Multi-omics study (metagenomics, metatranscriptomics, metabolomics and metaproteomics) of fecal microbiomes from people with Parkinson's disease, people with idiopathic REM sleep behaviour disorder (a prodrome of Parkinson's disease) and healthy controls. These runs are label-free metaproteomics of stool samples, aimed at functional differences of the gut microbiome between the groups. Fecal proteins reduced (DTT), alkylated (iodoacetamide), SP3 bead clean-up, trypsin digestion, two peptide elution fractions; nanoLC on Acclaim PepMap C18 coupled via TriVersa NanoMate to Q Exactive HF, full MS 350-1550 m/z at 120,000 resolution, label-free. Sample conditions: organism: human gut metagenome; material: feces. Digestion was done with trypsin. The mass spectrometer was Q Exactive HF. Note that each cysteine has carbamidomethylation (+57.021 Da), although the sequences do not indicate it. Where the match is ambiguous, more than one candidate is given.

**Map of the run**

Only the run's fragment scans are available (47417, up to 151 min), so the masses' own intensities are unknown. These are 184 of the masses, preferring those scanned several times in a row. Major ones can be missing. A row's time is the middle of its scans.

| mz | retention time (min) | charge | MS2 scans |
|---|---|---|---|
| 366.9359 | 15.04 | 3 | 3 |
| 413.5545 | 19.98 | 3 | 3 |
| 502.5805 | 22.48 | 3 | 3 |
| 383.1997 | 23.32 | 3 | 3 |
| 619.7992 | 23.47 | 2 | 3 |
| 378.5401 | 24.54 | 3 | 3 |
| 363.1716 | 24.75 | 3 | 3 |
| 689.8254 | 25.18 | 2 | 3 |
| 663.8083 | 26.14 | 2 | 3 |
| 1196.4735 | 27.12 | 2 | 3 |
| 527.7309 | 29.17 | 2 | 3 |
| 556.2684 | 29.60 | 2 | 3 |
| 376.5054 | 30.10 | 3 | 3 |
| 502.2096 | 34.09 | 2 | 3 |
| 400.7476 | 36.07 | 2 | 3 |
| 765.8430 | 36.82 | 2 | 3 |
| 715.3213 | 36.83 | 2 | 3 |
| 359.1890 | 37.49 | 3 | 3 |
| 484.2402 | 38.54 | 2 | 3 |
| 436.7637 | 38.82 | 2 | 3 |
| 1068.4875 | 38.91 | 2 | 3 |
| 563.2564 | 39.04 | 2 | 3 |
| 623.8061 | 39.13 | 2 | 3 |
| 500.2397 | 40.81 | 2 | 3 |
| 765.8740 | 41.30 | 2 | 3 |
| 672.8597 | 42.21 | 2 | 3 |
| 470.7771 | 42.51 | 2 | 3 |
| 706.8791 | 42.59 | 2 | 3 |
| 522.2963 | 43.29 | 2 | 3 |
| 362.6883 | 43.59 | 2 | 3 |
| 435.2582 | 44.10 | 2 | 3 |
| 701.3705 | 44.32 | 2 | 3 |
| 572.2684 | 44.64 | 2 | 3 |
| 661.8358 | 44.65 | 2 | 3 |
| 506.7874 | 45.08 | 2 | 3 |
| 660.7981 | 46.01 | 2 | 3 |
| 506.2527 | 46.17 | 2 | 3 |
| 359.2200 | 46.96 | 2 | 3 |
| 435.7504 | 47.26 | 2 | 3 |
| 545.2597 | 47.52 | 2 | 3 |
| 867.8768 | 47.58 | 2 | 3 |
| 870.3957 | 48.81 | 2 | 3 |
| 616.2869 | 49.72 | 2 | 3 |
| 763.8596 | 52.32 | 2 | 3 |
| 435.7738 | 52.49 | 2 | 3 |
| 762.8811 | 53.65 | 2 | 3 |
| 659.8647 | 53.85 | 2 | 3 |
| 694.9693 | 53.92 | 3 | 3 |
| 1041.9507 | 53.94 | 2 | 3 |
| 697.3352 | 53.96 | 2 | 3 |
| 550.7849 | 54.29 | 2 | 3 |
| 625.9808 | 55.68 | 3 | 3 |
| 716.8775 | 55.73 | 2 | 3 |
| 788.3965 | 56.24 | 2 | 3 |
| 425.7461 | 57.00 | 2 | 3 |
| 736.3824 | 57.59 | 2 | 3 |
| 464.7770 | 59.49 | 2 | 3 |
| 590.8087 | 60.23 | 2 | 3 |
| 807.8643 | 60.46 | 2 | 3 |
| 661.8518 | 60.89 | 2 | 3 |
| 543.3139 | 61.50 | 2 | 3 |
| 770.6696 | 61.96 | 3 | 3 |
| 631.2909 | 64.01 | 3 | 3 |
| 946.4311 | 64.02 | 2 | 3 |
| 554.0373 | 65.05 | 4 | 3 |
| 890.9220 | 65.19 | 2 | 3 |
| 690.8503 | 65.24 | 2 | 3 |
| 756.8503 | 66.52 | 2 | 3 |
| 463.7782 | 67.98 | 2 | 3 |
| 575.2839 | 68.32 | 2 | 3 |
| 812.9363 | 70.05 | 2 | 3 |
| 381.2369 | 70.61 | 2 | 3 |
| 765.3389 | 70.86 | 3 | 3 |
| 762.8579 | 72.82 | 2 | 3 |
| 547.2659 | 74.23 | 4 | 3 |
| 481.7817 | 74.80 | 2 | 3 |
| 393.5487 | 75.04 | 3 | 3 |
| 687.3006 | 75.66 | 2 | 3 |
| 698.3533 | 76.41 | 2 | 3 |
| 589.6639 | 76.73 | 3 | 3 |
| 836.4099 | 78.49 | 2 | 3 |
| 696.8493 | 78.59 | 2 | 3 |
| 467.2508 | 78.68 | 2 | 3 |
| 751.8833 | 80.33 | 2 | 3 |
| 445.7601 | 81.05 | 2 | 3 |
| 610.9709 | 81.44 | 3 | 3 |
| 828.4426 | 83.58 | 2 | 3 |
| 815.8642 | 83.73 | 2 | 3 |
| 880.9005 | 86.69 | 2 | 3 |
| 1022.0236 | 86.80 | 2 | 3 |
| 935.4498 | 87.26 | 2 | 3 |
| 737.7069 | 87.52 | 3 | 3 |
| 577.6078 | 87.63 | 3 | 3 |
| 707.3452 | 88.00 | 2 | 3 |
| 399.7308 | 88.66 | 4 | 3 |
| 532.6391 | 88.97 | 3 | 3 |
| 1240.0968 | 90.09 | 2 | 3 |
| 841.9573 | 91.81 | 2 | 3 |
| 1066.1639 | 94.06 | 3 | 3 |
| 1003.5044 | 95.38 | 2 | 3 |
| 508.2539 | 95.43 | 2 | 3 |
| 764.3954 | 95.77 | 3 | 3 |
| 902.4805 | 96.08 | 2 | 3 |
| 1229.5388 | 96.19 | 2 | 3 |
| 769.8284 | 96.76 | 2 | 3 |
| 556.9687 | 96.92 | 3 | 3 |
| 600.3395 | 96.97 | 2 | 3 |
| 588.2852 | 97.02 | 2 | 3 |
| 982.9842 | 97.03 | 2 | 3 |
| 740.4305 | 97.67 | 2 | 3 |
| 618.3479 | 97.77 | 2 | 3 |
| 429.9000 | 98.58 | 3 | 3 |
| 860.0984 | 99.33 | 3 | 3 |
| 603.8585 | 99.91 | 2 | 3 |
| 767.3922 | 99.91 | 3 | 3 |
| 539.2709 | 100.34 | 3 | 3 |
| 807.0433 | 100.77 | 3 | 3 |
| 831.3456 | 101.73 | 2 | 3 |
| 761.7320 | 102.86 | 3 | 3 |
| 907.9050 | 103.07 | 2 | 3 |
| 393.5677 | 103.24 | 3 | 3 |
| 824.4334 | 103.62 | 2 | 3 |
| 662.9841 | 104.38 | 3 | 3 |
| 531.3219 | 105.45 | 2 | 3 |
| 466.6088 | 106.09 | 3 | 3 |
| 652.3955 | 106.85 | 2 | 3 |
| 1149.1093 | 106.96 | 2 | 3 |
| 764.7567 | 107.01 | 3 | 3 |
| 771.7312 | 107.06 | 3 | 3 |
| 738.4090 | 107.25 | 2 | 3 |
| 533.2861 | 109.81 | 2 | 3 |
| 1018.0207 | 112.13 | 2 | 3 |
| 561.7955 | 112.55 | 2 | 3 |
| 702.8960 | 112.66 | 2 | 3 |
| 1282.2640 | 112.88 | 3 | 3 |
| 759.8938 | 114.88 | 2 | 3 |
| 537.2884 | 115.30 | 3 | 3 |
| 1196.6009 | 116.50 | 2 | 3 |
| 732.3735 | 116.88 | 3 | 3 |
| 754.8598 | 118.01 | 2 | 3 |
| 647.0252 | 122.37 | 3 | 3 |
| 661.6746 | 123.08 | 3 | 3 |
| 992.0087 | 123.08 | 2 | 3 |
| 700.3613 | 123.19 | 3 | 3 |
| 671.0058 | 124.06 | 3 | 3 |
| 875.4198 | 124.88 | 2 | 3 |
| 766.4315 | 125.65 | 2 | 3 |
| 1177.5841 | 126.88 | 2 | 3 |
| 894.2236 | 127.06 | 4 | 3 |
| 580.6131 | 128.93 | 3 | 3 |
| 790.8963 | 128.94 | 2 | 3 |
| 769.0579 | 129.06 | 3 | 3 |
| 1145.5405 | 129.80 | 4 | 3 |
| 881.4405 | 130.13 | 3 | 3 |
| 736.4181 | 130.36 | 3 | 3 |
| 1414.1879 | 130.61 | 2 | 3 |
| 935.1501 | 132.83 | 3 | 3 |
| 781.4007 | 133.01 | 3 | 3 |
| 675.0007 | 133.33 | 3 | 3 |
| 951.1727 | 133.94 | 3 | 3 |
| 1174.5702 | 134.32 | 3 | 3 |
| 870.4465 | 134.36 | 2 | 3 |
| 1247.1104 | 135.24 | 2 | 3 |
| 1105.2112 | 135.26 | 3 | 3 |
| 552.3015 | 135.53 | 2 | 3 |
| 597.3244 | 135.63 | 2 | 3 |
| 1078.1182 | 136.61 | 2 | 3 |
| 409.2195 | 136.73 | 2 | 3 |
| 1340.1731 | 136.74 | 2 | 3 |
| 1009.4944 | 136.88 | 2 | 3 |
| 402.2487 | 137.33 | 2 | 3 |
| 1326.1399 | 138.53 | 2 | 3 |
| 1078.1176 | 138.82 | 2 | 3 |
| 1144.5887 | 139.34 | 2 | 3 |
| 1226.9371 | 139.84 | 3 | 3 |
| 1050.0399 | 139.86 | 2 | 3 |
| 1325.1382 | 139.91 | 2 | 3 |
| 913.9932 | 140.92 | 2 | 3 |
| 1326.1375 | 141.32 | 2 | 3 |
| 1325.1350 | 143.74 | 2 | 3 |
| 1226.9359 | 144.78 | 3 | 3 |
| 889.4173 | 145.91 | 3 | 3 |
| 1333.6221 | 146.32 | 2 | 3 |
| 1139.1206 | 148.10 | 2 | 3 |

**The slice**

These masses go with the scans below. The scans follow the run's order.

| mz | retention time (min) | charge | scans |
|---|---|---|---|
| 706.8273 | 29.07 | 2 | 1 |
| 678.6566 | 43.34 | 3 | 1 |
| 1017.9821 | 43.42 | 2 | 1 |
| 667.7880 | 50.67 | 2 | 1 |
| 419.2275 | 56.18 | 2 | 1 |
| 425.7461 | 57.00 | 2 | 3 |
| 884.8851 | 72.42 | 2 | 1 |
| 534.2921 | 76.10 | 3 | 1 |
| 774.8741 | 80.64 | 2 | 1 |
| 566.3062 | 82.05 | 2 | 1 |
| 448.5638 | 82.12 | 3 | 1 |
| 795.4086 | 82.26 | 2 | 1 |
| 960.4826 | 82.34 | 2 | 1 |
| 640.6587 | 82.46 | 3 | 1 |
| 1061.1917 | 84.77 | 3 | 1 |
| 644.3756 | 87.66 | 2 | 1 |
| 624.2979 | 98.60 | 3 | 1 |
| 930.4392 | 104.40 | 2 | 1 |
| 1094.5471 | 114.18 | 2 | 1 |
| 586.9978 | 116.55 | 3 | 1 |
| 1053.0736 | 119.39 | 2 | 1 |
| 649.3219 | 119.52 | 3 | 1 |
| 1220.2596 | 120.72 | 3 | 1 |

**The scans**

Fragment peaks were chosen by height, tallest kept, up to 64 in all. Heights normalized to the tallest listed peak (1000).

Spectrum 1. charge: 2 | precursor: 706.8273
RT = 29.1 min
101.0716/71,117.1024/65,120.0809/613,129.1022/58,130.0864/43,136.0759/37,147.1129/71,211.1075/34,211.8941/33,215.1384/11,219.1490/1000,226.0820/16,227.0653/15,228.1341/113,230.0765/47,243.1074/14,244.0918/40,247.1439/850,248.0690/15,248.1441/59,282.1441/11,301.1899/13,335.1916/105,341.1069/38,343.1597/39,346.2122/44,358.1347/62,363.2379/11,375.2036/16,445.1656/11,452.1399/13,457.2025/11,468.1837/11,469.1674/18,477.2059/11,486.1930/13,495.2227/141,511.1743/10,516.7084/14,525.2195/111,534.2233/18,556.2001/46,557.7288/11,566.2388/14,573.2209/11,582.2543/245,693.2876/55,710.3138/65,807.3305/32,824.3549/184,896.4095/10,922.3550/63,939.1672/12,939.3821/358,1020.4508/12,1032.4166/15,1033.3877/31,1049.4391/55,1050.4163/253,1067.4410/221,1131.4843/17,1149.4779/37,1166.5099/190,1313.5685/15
Rank 1: VFVQDNQSCSTK (confidence 0.99)
Labelled peaks: immonium Q = 101.0716; immonium F = 120.0809; y(1)-H2O = 129.1022; y(1)-NH3 = 130.0864; y(1) = 147.1129; a(2) = 219.1490; internal VQ = 228.1341; internal DN = 230.0765; internal NQ = 243.1074; internal QD = 244.0918; b(2) = 247.1439; internal SC = 248.0690; y(3) = 335.1916; internal VQD = 343.1597; b(3) = 346.2122; internal QDN = 358.1347; internal FVQ = 375.2036; internal DNQS = 445.1656; internal VQDN = 457.2025; internal QDNQ = 486.1930; y(4) = 495.2227; y(9)-H2O++ = 525.2195; y(9)++ = 534.2233; y(5) = 582.2543; y(6)-NH3 = 693.2876; y(6) = 710.3138; y(7)-NH3 = 807.3305; y(7) = 824.3549; y(8)-NH3 = 922.3550; y(8) = 939.3821; y(9)-H2O = 1049.4391; y(9)-NH3 = 1050.4163; y(9) = 1067.4410; y(10)-NH3 = 1149.4779; y(10) = 1166.5099; y(11) = 1313.5685

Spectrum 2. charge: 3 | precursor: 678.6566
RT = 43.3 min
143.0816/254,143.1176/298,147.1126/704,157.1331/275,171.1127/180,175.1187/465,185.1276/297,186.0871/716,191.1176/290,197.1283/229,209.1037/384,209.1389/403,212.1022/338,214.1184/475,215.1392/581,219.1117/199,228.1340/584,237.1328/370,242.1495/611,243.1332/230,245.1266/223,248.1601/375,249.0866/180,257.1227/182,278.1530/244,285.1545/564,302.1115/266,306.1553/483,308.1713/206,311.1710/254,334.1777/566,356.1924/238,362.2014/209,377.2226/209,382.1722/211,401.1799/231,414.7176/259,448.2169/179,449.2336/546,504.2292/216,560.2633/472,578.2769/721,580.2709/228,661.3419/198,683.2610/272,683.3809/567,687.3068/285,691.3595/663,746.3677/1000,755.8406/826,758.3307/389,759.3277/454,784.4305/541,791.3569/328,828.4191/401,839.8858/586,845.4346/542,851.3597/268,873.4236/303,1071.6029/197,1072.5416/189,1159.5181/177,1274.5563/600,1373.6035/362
Rank 1: AGINPAHVDSEDHIESNTK (confidence 0.99)
Labelled peaks: y(1) = 147.1126; b(3) = 242.1495; y(2) = 248.1601; internal GIN = 285.1545; internal PAH = 306.1553; internal AHV = 308.1713; b(4) = 356.1924; y(3) = 362.2014; y(7)++ = 414.7176; y(4) = 449.2336; y(5)-H2O = 560.2633; y(5) = 578.2769; y(10)++ = 580.2709; b(7) = 661.3419; y(12)++ = 687.3068; y(6) = 691.3595; y(13)++ = 755.8406; y(14)++ = 791.3569; y(7) = 828.4191; y(15)++ = 839.8858; y(10) = 1159.5181; y(11) = 1274.5563; y(12) = 1373.6035

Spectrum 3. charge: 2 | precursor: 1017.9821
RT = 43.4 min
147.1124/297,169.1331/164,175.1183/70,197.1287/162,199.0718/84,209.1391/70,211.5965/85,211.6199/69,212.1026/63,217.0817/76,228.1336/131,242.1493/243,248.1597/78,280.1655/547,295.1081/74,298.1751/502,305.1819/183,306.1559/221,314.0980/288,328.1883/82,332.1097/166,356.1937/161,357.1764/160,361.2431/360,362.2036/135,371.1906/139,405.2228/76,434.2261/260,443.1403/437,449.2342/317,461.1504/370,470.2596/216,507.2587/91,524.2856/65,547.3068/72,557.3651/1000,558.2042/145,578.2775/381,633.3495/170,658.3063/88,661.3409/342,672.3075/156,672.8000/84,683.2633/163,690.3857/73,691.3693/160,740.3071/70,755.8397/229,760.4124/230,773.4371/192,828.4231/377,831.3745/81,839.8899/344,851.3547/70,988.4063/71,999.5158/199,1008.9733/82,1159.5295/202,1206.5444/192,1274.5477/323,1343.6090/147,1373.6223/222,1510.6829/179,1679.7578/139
Rank 1: AGINPAHVDSEDHIESNTK isolated at M+1 (confidence 0.99)
Labelled peaks: y(1) = 147.1124; b(3) = 242.1493; y(2) = 248.1597; internal PAH = 306.1559; internal DSE-H2O = 314.0980; internal DSE = 332.1097; b(4) = 356.1937; y(3) = 362.2036; internal PAHV = 405.2228; y(4) = 449.2342; b(6)-NH3 = 507.2587; b(6) = 524.2856; y(5) = 578.2775; a(7) = 633.3495; b(7) = 661.3409; b(13)++ = 672.3075; y(6) = 691.3693; y(13)++ = 755.8397; b(8) = 760.4124; y(7) = 828.4231; y(15)-NH3++ = 831.3745; y(15)++ = 839.8899; parent-NH3++ = 1008.9733; y(10) = 1159.5295; b(12) = 1206.5444; y(11) = 1274.5477; b(13) = 1343.6090; y(12) = 1373.6223; y(13) = 1510.6829

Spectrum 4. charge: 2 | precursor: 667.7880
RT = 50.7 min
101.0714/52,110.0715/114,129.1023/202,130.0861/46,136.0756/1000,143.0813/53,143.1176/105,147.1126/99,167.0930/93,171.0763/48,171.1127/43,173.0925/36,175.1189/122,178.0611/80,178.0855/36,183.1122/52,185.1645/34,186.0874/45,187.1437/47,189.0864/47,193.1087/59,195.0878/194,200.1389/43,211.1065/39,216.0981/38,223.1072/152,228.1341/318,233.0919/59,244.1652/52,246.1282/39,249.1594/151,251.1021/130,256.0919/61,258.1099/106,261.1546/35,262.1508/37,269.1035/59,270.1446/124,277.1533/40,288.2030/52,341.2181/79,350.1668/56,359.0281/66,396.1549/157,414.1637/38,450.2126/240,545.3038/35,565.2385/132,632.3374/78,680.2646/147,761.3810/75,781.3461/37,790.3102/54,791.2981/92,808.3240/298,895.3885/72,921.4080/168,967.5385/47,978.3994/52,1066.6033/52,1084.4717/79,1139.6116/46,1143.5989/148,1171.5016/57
Rank 1: YSYIQDDGMSR (confidence 0.99)
Labelled peaks: immonium Q = 101.0714; immonium Y = 136.0756; y(1) = 175.1189; a(2) = 223.1072; b(2)-H2O = 233.0919; internal YI-CO = 249.1594; b(2) = 251.1021; y(2) = 262.1508; internal YI = 277.1533; b(3)-H2O = 396.1549; b(3) = 414.1637; y(4) = 450.2126; y(5) = 565.2385; y(6) = 680.2646; y(7)-H2O = 790.3102; y(7)-NH3 = 791.2981; y(7) = 808.3240; y(8) = 921.4080; y(9) = 1084.4717; y(10) = 1171.5016

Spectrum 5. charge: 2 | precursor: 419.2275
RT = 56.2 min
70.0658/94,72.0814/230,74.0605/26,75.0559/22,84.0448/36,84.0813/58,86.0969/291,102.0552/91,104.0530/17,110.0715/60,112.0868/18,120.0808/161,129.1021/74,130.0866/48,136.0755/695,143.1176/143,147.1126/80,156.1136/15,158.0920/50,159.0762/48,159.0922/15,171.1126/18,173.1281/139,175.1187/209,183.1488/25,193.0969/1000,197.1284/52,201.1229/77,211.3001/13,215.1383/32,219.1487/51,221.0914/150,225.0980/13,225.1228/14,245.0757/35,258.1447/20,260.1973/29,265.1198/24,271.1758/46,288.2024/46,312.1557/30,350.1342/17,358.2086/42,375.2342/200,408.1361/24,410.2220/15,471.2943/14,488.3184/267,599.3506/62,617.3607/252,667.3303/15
Rank 1: GYELSLR (confidence 0.95)
Labelled peaks: immonium E-H2O = 84.0448; immonium L/I = 86.0969; immonium E = 102.0552; immonium R-NH3 = 112.0868; immonium Y = 136.0755; y(1)-NH3 = 158.0920; internal LS-CO = 173.1281; y(1) = 175.1187; a(2) = 193.0969; internal LS = 201.1229; b(2) = 221.0914; y(2)-NH3 = 271.1758; y(2) = 288.2024; b(3) = 350.1342; y(3)-NH3 = 358.2086; y(3) = 375.2342; parent-H2O++ = 410.2220; y(4)-NH3 = 471.2943; y(4) = 488.3184; y(5)-H2O = 599.3506; y(5) = 617.3607

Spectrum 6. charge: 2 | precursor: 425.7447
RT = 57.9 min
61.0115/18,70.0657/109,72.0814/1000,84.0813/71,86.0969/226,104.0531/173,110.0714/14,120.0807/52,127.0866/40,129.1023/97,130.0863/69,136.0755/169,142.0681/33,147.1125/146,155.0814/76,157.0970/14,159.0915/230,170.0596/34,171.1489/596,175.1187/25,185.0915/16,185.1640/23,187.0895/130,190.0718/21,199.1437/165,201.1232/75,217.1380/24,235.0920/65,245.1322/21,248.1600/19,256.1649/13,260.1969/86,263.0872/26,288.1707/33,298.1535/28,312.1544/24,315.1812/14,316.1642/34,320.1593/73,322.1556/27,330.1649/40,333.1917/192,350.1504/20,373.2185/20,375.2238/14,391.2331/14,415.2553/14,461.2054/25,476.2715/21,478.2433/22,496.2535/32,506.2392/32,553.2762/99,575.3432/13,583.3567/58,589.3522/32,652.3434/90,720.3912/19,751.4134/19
Rank 1: VVVGYWK (confidence 0.99)
Labelled peaks: immonium V = 72.0814; immonium K-NH3 = 84.0813; y(1)-H2O = 129.1023; y(1)-NH3 = 130.0863; immonium Y = 136.0755; y(1) = 147.1125; internal VG = 157.0970; immonium W = 159.0915; a(2) = 171.1489; b(2) = 199.1437; internal VVG = 256.1649; y(2)-H2O = 315.1812; y(2)-NH3 = 316.1642; internal VGY = 320.1593; internal YW-CO = 322.1556; y(2) = 333.1917; internal YW = 350.1504; y(3)-H2O = 478.2433; y(3) = 496.2535; internal VGYW = 506.2392; y(4) = 553.2762; y(5) = 652.3434; y(6) = 751.4134

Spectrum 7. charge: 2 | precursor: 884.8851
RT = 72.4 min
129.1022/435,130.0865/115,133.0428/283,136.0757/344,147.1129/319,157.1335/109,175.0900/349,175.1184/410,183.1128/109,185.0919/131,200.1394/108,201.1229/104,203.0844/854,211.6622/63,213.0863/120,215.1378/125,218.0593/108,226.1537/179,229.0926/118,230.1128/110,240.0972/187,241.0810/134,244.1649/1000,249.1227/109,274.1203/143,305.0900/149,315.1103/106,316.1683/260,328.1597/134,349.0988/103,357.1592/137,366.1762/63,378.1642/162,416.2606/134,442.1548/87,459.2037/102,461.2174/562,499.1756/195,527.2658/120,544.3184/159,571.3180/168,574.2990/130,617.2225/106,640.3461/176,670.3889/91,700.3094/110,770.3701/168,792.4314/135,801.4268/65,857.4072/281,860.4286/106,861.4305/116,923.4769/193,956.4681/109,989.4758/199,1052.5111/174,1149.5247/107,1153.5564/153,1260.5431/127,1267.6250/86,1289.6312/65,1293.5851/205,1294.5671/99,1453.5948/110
Rank 1: MAICGSCGMMVNNVPK (confidence 0.99)
Labelled peaks: y(1)-H2O = 129.1022; y(1)-NH3 = 130.0865; immonium C(cam) = 133.0428; y(1) = 147.1129; a(2) = 175.0900; b(2) = 203.0844; y(2)-H2O = 226.1537; y(2) = 244.1649; internal CGS = 305.0900; b(3) = 316.1683; internal VNN = 328.1597; internal CGM = 349.0988; internal MVNN = 459.2037; y(5) = 571.3180; y(6) = 670.3889; y(7) = 801.4268; y(9) = 989.4758; y(10) = 1149.5247; y(12) = 1293.5851; y(13) = 1453.5948

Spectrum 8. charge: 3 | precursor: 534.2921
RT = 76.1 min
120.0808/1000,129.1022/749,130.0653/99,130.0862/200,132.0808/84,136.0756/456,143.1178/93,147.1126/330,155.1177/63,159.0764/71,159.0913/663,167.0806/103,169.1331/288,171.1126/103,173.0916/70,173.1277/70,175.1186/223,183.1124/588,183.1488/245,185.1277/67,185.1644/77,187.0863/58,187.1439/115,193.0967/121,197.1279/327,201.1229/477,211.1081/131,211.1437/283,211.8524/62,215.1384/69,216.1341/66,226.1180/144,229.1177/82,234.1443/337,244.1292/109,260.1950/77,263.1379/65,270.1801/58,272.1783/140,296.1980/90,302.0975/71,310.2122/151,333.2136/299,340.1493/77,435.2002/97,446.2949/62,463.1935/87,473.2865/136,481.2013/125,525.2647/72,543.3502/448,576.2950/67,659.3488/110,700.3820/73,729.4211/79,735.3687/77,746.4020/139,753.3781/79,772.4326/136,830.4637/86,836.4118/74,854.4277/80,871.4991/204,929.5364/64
Rank 1: EVEADKVTWPIVSK (confidence 0.99)
Labelled peaks: y(1)-H2O = 129.1022; y(1)-NH3 = 130.0862; y(1) = 147.1126; immonium W = 159.0913; a(2) = 201.1229; b(2)-H2O = 211.1081; y(4)-NH3++ = 215.1384; y(2)-H2O = 216.1341; b(2) = 229.1177; y(2) = 234.1443; y(5)++ = 272.1783; internal PIV = 310.2122; y(3) = 333.2136; b(3)-H2O = 340.1493; y(4) = 446.2949; y(5) = 543.3502; y(6) = 729.4211; b(7)-H2O = 753.3781; y(7) = 830.4637; b(8)-H2O = 854.4277; y(8) = 929.5364

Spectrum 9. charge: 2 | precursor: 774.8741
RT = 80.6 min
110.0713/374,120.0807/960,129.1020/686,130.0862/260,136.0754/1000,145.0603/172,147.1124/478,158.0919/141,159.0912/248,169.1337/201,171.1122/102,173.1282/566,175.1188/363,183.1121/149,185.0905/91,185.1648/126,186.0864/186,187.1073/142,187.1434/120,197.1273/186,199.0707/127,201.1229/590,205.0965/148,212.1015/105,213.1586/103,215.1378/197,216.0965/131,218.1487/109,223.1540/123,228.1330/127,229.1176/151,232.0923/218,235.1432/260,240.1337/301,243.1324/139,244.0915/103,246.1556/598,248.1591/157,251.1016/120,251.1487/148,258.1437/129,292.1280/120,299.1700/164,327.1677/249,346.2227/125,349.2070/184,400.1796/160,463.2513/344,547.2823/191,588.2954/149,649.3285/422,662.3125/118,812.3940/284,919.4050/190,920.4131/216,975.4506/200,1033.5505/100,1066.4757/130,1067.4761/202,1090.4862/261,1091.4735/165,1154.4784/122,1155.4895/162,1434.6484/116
Rank 1: ISGSLDYYWNTTK isolated at M+1 (confidence 0.99)
Labelled peaks: y(1)-H2O = 129.1020; y(1)-NH3 = 130.0862; immonium Y = 136.0754; internal SG = 145.0603; y(1) = 147.1124; immonium W = 159.0912; a(2) = 173.1282; b(2)-H2O = 183.1121; b(2) = 201.1229; internal NT = 216.0965; internal LD = 229.1176; internal SGS = 232.0923; b(3)-H2O = 240.1337; y(2) = 248.1591; b(3) = 258.1437; b(4)-H2O = 327.1677; y(3) = 349.2070; y(4) = 463.2513; y(5) = 649.3285; y(6) = 812.3940; y(7) = 975.4506; b(9)-H2O = 1067.4761; y(8) = 1090.4862; y(12) = 1434.6484

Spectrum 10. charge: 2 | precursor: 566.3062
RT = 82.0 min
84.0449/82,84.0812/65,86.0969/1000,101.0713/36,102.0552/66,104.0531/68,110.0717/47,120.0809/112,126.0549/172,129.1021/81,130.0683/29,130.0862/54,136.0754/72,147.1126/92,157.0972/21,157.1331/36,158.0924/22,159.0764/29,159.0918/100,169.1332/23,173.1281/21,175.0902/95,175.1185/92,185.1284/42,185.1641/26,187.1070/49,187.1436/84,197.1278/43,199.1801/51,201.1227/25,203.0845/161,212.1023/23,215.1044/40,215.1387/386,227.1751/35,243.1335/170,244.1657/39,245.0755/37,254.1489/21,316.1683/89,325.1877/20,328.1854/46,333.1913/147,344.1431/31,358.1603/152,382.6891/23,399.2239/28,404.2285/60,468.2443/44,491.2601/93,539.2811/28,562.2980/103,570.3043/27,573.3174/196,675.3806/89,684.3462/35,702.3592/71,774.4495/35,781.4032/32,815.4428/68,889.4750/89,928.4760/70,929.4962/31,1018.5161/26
Rank 1: LEDVLASAWK (confidence 0.99)
Labelled peaks: immonium E-H2O = 84.0449; immonium K-NH3 = 84.0812; immonium L/I = 86.0969; immonium E = 102.0552; y(1)-H2O = 129.1021; y(1)-NH3 = 130.0862; y(1) = 147.1126; internal LA-CO = 157.1331; internal AS = 159.0764; immonium W = 159.0918; internal LA = 185.1284; internal DV-CO = 187.1070; internal DV = 215.1044; a(2) = 215.1387; b(2) = 243.1335; internal ED = 245.0755; y(2)-NH3 = 316.1683; internal DVL = 328.1854; y(2) = 333.1913; internal EDV = 344.1431; b(3) = 358.1603; internal DVLA = 399.2239; y(3) = 404.2285; y(4) = 491.2601; y(5) = 562.2980; y(6) = 675.3806; y(7) = 774.4495; b(8)-H2O = 781.4032; y(8) = 889.4750; y(9) = 1018.5161

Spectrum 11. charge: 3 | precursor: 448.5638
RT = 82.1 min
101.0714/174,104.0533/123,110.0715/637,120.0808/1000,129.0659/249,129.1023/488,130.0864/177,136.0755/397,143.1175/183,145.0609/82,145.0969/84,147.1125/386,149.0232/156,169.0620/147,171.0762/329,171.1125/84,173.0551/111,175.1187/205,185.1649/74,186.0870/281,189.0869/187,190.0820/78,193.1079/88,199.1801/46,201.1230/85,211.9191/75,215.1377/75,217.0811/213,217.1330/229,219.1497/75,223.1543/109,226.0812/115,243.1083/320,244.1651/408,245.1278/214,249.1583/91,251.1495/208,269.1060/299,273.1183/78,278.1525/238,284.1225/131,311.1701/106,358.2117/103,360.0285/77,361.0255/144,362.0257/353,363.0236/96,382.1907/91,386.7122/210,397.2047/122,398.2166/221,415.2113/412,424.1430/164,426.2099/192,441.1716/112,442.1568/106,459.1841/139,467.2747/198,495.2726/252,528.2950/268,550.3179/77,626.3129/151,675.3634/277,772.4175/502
Rank 1: TDGQGLPFLHMK (confidence 0.99)
Labelled peaks: immonium Q = 101.0714; immonium M = 104.0533; immonium H = 110.0715; immonium F = 120.0808; y(1)-H2O = 129.1023; y(1)-NH3 = 130.0864; y(1) = 147.1125; a(2) = 189.0869; b(2) = 217.0811; internal GQG = 243.1083; y(2) = 278.1525; internal LPF = 358.2117; internal LHM = 382.1907; y(6)++ = 386.7122; internal FLH = 398.2166; y(3) = 415.2113; b(5)-H2O = 441.1716; b(5)-NH3 = 442.1568; b(5) = 459.1841; internal PFLH = 495.2726; y(4) = 528.2950; internal PFLHM = 626.3129; y(5) = 675.3634; y(6) = 772.4175

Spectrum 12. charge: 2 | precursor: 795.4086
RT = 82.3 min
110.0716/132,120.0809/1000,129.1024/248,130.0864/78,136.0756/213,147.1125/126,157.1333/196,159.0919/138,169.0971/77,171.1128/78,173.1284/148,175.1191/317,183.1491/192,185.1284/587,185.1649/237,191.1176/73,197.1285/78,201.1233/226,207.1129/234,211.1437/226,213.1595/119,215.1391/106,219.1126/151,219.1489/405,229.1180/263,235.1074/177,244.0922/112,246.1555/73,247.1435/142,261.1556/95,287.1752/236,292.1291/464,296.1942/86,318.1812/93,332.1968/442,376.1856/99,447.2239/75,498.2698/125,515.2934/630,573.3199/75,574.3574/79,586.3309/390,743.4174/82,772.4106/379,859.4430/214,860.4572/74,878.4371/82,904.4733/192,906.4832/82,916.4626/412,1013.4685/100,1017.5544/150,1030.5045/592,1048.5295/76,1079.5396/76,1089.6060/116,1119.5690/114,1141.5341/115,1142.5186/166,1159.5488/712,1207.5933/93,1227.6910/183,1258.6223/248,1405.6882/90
Rank 1: IAFVENGSWAPTAAR (confidence 0.99)
Labelled peaks: immonium F = 120.0809; a(2) = 157.1333; immonium W = 159.0919; internal AP = 169.0971; y(1) = 175.1191; b(2) = 185.1284; internal AF-CO = 191.1176; internal VE-CO = 201.1233; internal AF = 219.1126; internal FV-CO = 219.1489; internal VE = 229.1180; internal EN = 244.0922; y(2) = 246.1555; internal FV = 247.1435; internal AFV = 318.1812; b(3) = 332.1968; internal FVE = 376.1856; internal AFVE = 447.2239; y(5)-NH3 = 498.2698; y(5) = 515.2934; y(6) = 586.3309; y(7) = 772.4106; y(8) = 859.4430; y(9) = 916.4626; y(10) = 1030.5045; y(11)-H2O = 1141.5341; y(11)-NH3 = 1142.5186; y(11) = 1159.5488; y(12) = 1258.6223; y(13) = 1405.6882

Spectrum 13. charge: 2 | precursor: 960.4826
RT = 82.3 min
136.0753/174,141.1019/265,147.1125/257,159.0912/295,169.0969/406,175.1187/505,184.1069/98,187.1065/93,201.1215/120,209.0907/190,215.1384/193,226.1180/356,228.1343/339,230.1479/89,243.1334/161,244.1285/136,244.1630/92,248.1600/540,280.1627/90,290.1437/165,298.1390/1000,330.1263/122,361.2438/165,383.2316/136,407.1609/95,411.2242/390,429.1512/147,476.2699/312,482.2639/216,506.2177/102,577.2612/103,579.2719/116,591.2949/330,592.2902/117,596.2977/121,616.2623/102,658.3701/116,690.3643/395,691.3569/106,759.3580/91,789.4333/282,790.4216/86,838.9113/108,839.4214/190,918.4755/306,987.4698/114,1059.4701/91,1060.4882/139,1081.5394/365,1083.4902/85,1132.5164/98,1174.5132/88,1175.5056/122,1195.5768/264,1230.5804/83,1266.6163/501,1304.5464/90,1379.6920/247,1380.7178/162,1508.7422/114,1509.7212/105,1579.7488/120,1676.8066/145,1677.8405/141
Rank 1: DKPAELANYEVVDDITK (confidence 0.99)
Labelled peaks: immonium Y = 136.0753; internal PA-CO = 141.1019; y(1) = 147.1125; internal PA = 169.0969; internal IT = 215.1384; b(2)-H2O = 226.1180; y(2)-H2O = 230.1479; internal EL = 243.1334; b(2) = 244.1285; y(2) = 248.1600; internal PAE = 298.1390; internal VDD = 330.1263; y(3) = 361.2438; internal PAEL = 411.2242; y(4) = 476.2699; y(5) = 591.2949; internal PAELAN = 596.2977; y(6) = 690.3643; y(7) = 789.4333; y(15)++ = 838.9113; b(8) = 839.4214; y(8) = 918.4755; y(9) = 1081.5394; y(10) = 1195.5768; y(11) = 1266.6163; y(12) = 1379.6920; y(13) = 1508.7422

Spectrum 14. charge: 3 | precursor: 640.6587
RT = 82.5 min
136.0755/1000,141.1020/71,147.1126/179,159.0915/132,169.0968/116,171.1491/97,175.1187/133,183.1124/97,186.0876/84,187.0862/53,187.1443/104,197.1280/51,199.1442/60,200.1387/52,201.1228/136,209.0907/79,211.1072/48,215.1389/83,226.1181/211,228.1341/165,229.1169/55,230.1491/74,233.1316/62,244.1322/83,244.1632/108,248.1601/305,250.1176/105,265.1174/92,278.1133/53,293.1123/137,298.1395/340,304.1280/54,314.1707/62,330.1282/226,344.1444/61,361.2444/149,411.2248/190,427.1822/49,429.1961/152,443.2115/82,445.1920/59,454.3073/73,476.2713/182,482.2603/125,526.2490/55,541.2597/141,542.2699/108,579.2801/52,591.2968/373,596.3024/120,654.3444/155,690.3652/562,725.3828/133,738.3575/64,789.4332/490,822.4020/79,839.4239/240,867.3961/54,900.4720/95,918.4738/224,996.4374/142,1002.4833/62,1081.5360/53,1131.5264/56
The same neutral mass as scan 13, in a different charge state and at about the same time. Recurring here: that scan's y(2), y(3), y(4), y(5), y(6), y(7), y(8) and y(9).
Rank 1: DKPAELANYEVVDDITK (confidence 0.99)
Labelled peaks: immonium Y = 136.0755; internal PA-CO = 141.1020; y(1) = 147.1126; internal PA = 169.0968; internal VV-CO = 171.1491; internal AN = 186.0876; internal IT-CO = 187.1443; internal IT-H2O = 197.1280; internal VV = 199.1442; internal EV-CO = 201.1228; internal EV-H2O = 211.1072; internal IT = 215.1389; b(2)-H2O = 226.1181; internal EV = 229.1169; y(2)-H2O = 230.1491; b(2) = 244.1322; y(2) = 248.1601; internal NY-CO = 250.1176; internal YE-CO = 265.1174; internal NY = 278.1133; internal YE = 293.1123; internal PAE = 298.1395; internal AEL = 314.1707; internal VDD = 330.1282; internal DDI = 344.1444; y(3) = 361.2444; internal PAEL = 411.2248; internal VVDD = 429.1961; internal EVVD = 443.2115; internal DDIT = 445.1920; y(4) = 476.2713; internal PAELA = 482.2603; b(5) = 541.2597; y(5) = 591.2968; internal PAELAN = 596.3024; b(6) = 654.3444; y(6) = 690.3652; b(7) = 725.3828; y(7) = 789.4332; b(8)-NH3 = 822.4020; b(8) = 839.4239; y(8)-H2O = 900.4720; y(8) = 918.4738; b(9) = 1002.4833; y(9) = 1081.5360; b(10) = 1131.5264

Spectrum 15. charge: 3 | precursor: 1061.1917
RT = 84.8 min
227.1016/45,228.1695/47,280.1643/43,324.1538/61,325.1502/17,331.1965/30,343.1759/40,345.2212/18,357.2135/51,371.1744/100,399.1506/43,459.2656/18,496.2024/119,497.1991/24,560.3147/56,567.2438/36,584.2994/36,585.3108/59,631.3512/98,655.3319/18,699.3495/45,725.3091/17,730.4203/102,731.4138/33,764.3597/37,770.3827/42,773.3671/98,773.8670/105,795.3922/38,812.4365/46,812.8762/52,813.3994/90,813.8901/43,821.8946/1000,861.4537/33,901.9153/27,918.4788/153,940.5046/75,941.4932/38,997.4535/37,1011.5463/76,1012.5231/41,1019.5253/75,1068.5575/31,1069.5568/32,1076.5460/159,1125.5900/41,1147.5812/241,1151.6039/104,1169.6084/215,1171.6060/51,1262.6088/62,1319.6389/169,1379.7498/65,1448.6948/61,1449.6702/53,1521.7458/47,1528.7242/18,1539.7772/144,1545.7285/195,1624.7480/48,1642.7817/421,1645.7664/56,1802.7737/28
Rank 1: KLDPSGTLQAGTPLCPPEGDAGTGMVATNAVR (confidence 0.99)
Labelled peaks: internal PE = 227.1016; internal PPE = 324.1538; y(3) = 345.2212; b(3) = 357.2135; internal PLC = 371.1744; internal PEGD = 399.1506; y(4) = 459.2656; internal PPEGD = 496.2024; y(5) = 560.3147; internal PSGTLQ = 584.2994; b(12)++ = 585.3108; y(6) = 631.3512; y(7) = 730.4203; y(16)-H2O++ = 764.3597; b(15)++ = 770.3827; y(16)++ = 773.3671; y(16)++ isotope = 773.8670; b(8) = 812.4365; y(17)-H2O++ = 812.8762; y(17)++ = 821.8946; y(8) = 861.4537; y(18)++ = 901.9153; y(9) = 918.4788; b(9) = 940.5046; b(10) = 1011.5463; y(10) = 1019.5253; b(11) = 1068.5575; b(11) isotope = 1069.5568; y(11) = 1076.5460; y(12) = 1147.5812; b(12)-H2O = 1151.6039; b(12) = 1169.6084; y(13) = 1262.6088; y(14) = 1319.6389; b(14) = 1379.7498; y(15) = 1448.6948; b(15)-H2O = 1521.7458; y(16)-NH3 = 1528.7242; b(15) = 1539.7772; y(16) = 1545.7285; y(17)-H2O = 1624.7480; y(17) = 1642.7817

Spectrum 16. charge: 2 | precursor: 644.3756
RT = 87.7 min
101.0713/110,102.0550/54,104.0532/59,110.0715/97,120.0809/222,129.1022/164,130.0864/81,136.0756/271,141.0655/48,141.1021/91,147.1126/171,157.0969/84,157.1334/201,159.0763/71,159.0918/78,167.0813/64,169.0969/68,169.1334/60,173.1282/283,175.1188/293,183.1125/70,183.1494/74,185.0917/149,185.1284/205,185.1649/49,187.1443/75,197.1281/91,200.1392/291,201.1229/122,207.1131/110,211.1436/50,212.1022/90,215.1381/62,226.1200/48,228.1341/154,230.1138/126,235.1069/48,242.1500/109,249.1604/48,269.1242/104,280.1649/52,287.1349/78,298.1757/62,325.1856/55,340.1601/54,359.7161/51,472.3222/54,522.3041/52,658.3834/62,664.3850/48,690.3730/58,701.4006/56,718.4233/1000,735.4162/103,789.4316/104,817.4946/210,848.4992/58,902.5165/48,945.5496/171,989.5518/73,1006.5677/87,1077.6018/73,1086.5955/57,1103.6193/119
Rank 1: LAGTQVPVFSLR (confidence 0.99)
Labelled peaks: immonium Q = 101.0713; immonium F = 120.0809; a(2) = 157.1334; y(1) = 175.1188; b(2) = 185.1284; internal AGT-H2O = 212.1022; internal AGT = 230.1138; b(3) = 242.1500; internal GTQ-H2O = 269.1242; internal GTQ = 287.1349; b(4)-H2O = 325.1856; y(6)++ = 359.7161; y(4) = 522.3041; y(6)-NH3 = 701.4006; y(6) = 718.4233; y(7) = 817.4946; y(8) = 945.5496; y(10)-NH3 = 1086.5955; y(10) = 1103.6193

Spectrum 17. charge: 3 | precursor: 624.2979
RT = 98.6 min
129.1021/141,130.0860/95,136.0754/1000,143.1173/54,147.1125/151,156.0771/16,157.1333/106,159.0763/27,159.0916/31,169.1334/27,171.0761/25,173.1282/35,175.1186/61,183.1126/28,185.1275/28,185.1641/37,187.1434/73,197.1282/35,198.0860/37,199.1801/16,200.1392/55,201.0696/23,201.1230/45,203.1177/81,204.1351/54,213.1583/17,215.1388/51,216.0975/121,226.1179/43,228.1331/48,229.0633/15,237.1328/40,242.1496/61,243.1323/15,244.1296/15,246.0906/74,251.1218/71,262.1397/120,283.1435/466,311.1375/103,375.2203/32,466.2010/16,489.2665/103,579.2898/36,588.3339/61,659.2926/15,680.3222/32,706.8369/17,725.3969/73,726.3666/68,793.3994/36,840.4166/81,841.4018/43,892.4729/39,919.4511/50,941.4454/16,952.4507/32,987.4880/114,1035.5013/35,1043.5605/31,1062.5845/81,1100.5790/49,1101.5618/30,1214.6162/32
Rank 1: YFMNTNLFDHVNIDK (confidence 0.99)
Labelled peaks: y(1)-H2O = 129.1021; y(1)-NH3 = 130.0860; immonium Y = 136.0754; y(1) = 147.1125; internal NT-H2O = 198.0860; internal NL-CO = 200.1392; internal NT = 216.0975; internal NL = 228.1331; internal HV = 237.1328; y(2)-H2O = 244.1296; internal MN = 246.0906; y(2) = 262.1397; a(2) = 283.1435; b(2) = 311.1375; y(3) = 375.2203; internal DHVN = 466.2010; y(4) = 489.2665; y(5) = 588.3339; y(12)-NH3++ = 706.8369; y(6) = 725.3969; y(7) = 840.4166; y(8) = 987.4880; y(9) = 1100.5790; y(10) = 1214.6162

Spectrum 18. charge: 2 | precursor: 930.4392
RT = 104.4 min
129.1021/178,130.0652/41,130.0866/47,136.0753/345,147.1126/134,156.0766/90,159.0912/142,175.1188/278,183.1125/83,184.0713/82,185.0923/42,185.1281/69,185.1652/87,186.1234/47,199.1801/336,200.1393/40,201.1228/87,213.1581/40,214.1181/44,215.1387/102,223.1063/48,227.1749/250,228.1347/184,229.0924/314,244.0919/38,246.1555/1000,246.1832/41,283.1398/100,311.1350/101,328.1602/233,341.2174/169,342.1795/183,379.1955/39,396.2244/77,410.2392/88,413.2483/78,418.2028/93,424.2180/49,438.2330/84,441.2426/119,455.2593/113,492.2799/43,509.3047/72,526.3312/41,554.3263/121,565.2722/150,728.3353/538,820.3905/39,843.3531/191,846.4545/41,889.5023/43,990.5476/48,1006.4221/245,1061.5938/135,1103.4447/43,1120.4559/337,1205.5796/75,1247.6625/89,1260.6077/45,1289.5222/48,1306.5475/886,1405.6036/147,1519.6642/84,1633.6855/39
Rank 1: ILNNVWNYDYFGDAR (confidence 0.99)
Labelled peaks: immonium Y = 136.0753; immonium W = 159.0912; y(1) = 175.1188; internal NV-CO = 186.1234; a(2) = 199.1801; internal LN-CO = 200.1393; internal NV = 214.1181; b(2) = 227.1749; internal LN = 228.1347; internal NN = 229.0924; internal GDA = 244.0919; y(2) = 246.1555; internal NNV = 328.1602; b(3) = 341.2174; y(4) = 418.2028; b(4)-NH3 = 438.2330; internal LNNV = 441.2426; b(4) = 455.2593; a(5) = 526.3312; b(5) = 554.3263; y(5) = 565.2722; y(6) = 728.3353; y(7) = 843.3531; y(8) = 1006.4221; y(9)-NH3 = 1103.4447; y(9) = 1120.4559; y(10)-NH3 = 1289.5222; y(10) = 1306.5475; y(11) = 1405.6036; y(12) = 1519.6642; y(13) = 1633.6855
Likely also present: VLGGADTWATSTTIAGALR [z=2] - b(2) = 213.1581; y(9) = 889.5023; y(10) = 990.5476; y(11) = 1061.5938; y(12) = 1247.6625

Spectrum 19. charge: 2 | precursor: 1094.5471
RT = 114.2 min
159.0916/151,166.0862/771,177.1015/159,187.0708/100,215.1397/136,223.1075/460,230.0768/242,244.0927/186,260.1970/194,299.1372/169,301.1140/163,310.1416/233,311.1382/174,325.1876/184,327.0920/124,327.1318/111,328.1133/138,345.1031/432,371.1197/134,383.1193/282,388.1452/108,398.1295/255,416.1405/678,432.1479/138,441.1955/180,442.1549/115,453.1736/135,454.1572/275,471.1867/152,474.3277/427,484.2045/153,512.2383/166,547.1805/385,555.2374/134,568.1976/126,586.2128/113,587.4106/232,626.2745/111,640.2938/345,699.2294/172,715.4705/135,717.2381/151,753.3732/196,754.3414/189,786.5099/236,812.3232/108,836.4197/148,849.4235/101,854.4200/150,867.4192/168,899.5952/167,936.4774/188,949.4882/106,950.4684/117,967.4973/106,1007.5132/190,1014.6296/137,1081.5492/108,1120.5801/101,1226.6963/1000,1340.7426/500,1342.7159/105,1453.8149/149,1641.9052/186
Rank 1: DGGDAMSTINPDDIAQITLLK (confidence 0.99)
Labelled peaks: internal DA = 187.0708; internal TI = 215.1397; b(3) = 230.0768; internal GDA = 244.0927; y(2) = 260.1970; internal GGDA = 301.1140; internal INP = 325.1876; b(4)-H2O = 327.0920; internal NPD = 327.1318; internal PDD = 328.1133; b(4) = 345.1031; a(5) = 388.1452; b(5)-H2O = 398.1295; b(5) = 416.1405; internal PDDI = 441.1955; internal NPDD = 442.1549; y(4) = 474.3277; internal PDDIA = 512.2383; b(6) = 547.1805; y(5) = 587.4106; internal PDDIAQ = 640.2938; y(6) = 715.4705; y(7) = 786.5099; y(8) = 899.5952; y(11) = 1226.6963; y(12) = 1340.7426; y(13) = 1453.8149; y(15) = 1641.9052

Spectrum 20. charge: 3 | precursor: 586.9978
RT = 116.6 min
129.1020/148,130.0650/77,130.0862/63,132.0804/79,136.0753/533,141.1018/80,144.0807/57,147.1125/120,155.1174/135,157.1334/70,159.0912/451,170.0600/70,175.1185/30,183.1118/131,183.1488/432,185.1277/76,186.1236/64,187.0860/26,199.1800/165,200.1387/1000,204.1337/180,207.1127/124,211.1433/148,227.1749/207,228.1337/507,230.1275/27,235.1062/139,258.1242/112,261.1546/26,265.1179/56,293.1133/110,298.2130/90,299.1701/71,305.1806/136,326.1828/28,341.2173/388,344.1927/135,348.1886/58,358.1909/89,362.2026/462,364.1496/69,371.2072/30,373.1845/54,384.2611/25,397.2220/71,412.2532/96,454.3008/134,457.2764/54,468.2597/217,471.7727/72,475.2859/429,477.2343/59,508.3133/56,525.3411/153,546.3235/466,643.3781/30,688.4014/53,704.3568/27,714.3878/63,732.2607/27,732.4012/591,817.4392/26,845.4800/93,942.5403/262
Rank 1: NIILAYEPIWAIGTGK (confidence 0.99)
Labelled peaks: y(1)-H2O = 129.1020; y(1)-NH3 = 130.0862; immonium Y = 136.0753; y(1) = 147.1125; internal LA-CO = 157.1334; immonium W = 159.0912; internal PI-CO = 183.1488; internal LA = 185.1277; y(2)-H2O = 186.1236; internal II-CO = 199.1800; a(2) = 200.1387; y(2) = 204.1337; internal AY-CO = 207.1127; internal PI = 211.1433; internal II = 227.1749; b(2) = 228.1337; internal WA-CO = 230.1275; internal AY = 235.1062; internal WA = 258.1242; internal YE-CO = 265.1179; internal YE = 293.1133; internal ILA = 298.2130; y(3) = 305.1806; b(3) = 341.2173; y(4)-H2O = 344.1927; internal LAY = 348.1886; y(7)-NH3++ = 358.1909; y(4) = 362.2026; internal AYE = 364.1496; internal IWA = 371.2072; internal PIW = 397.2220; b(4) = 454.3008; y(5)-H2O = 457.2764; internal PIWA = 468.2597; y(9)++ = 471.7727; y(5) = 475.2859; internal LAYE = 477.2343; b(5)-NH3 = 508.3133; b(5) = 525.3411; y(6) = 546.3235; b(6) = 688.4014; y(7)-H2O = 714.3878; y(7) = 732.4012; b(7) = 817.4392; y(8) = 845.4800; y(9) = 942.5403

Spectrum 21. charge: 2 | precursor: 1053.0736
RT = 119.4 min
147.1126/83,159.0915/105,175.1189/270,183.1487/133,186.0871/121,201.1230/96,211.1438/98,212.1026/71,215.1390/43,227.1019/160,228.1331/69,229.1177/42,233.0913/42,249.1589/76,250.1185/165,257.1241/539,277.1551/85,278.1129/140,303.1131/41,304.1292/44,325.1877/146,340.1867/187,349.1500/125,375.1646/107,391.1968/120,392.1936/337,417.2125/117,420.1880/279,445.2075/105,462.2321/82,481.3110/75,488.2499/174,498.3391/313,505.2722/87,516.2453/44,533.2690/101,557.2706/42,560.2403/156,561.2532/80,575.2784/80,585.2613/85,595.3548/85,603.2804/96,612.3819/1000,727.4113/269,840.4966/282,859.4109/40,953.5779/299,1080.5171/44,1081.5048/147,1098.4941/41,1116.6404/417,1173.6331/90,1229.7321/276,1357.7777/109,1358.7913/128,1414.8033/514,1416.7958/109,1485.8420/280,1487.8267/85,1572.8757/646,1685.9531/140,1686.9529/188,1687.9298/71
Rank 1: AANYLSAGQLYLLDNPLLR (confidence 0.99)
Labelled peaks: y(1) = 175.1189; internal PL-CO = 183.1487; internal AN = 186.0871; internal LS = 201.1230; internal PL = 211.1438; internal NP = 212.1026; internal LD = 229.1177; internal YL-CO = 249.1589; internal NY-CO = 250.1185; b(3) = 257.1241; internal YL = 277.1551; internal NY = 278.1129; internal NPL = 325.1877; internal ANY = 349.1500; internal NYL = 391.1968; a(4) = 392.1936; b(4) = 420.1880; internal ANYL = 462.2321; y(4)-NH3 = 481.3110; y(4) = 498.3391; b(5)-NH3 = 516.2453; b(5) = 533.2690; y(5)-NH3 = 595.3548; b(6)-NH3 = 603.2804; y(5) = 612.3819; y(6) = 727.4113; y(7) = 840.4966; y(8) = 953.5779; y(9) = 1116.6404; y(10) = 1229.7321; y(11) = 1357.7777; y(11) isotope = 1358.7913; y(12) = 1414.8033; y(13) = 1485.8420; y(14) = 1572.8757; y(15) = 1685.9531; y(15) isotope = 1686.9529

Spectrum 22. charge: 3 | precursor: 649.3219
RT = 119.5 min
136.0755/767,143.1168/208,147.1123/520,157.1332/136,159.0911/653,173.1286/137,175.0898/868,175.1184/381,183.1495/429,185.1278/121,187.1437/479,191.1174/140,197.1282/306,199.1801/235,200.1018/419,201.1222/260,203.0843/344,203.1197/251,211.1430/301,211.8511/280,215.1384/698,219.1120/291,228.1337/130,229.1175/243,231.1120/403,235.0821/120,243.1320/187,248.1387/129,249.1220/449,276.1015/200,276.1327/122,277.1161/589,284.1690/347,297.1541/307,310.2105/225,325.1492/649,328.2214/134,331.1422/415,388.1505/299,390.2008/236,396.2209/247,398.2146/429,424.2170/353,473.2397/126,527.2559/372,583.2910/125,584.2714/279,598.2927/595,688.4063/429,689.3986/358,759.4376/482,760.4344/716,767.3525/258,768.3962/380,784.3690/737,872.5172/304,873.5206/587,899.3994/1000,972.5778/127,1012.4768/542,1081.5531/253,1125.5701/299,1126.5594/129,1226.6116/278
Rank 1: MAQFELTLLDWAENHK (confidence 0.99)
Labelled peaks: y(1) = 147.1123; immonium W = 159.0911; a(2) = 175.0898; b(2) = 203.0843; y(2) = 284.1690; internal LTL-H2O = 310.2105; internal LTL = 328.2214; b(3) = 331.1422; internal FEL = 390.2008; y(3) = 398.2146; y(4) = 527.2559; y(5) = 598.2927; y(6) = 784.3690; y(7) = 899.3994; y(8) = 1012.4768; y(9) = 1125.5701; y(10) = 1226.6116

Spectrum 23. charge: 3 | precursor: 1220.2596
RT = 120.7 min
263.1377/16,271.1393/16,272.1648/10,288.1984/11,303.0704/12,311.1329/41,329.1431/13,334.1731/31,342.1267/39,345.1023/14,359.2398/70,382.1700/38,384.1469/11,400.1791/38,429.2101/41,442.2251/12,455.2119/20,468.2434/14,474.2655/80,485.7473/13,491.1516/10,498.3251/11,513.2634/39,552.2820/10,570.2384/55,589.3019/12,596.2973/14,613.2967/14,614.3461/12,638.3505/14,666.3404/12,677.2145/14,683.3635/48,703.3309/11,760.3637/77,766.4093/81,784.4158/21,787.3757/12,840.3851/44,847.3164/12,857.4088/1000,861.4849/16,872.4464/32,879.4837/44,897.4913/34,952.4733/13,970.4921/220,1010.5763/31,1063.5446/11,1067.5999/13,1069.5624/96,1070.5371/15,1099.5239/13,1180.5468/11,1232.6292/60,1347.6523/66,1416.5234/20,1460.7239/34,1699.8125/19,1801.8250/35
Rank 1: EAQALGITLIGIADTNCDPDELDYVIPGNDDAIR isolated at M+1 (confidence 0.98)
Labelled peaks: internal YV = 263.1377; internal AQA = 271.1393; y(2) = 288.1984; b(3)-H2O = 311.1329; b(3) = 329.1431; internal PDE = 342.1267; internal NDD = 345.1023; y(3) = 359.2398; b(4)-H2O = 382.1700; internal PGND = 384.1469; b(4) = 400.1791; y(8)++ = 429.2101; internal PDEL = 455.2119; y(4) = 474.2655; y(9)++ = 485.7473; internal DTNC = 491.1516; b(5) = 513.2634; b(6)-H2O = 552.2820; internal PDELD = 570.2384; y(5) = 589.3019; b(7)-NH3 = 666.3404; b(7) = 683.3635; y(6) = 703.3309; y(7) = 760.3637; b(8)-H2O = 766.4093; b(8) = 784.4158; y(8)-NH3 = 840.3851; y(8) = 857.4088; b(9)-H2O = 879.4837; b(9) = 897.4913; y(9)-H2O = 952.4733; y(9) = 970.4921; b(10) = 1010.5763; b(11) = 1067.5999; y(10) = 1069.5624; y(11) = 1232.6292; y(12) = 1347.6523; y(13) = 1460.7239; y(16) = 1801.8250

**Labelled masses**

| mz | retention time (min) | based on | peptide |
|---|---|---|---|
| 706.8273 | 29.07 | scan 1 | VFVQDNQSCSTK |
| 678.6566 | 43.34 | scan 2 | AGINPAHVDSEDHIESNTK |
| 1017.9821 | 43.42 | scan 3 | AGINPAHVDSEDHIESNTK isolated at M+1 |
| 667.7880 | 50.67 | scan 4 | YSYIQDDGMSR |
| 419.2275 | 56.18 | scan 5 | GYELSLR |
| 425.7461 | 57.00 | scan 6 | VVVGYWK |
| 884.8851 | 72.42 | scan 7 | MAICGSCGMMVNNVPK |
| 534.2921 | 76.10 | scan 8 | EVEADKVTWPIVSK |
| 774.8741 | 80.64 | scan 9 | ISGSLDYYWNTTK isolated at M+1 |
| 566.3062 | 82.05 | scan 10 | LEDVLASAWK |
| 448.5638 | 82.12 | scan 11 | TDGQGLPFLHMK |
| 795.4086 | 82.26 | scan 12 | IAFVENGSWAPTAAR |
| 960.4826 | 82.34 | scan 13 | DKPAELANYEVVDDITK |
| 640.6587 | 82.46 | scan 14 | DKPAELANYEVVDDITK |
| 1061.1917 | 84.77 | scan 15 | KLDPSGTLQAGTPLCPPEGDAGTGMVATNAVR |
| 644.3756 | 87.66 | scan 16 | LAGTQVPVFSLR |
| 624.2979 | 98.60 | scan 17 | YFMNTNLFDHVNIDK |
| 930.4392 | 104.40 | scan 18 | ILNNVWNYDYFGDAR |
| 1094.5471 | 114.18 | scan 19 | DGGDAMSTINPDDIAQITLLK |
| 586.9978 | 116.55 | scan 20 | NIILAYEPIWAIGTGK |
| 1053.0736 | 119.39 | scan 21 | AANYLSAGQLYLLDNPLLR |
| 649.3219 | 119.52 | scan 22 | MAQFELTLLDWAENHK |
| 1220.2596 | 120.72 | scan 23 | EAQALGITLIGIADTNCDPDELDYVIPGNDDAIR isolated at M+1 |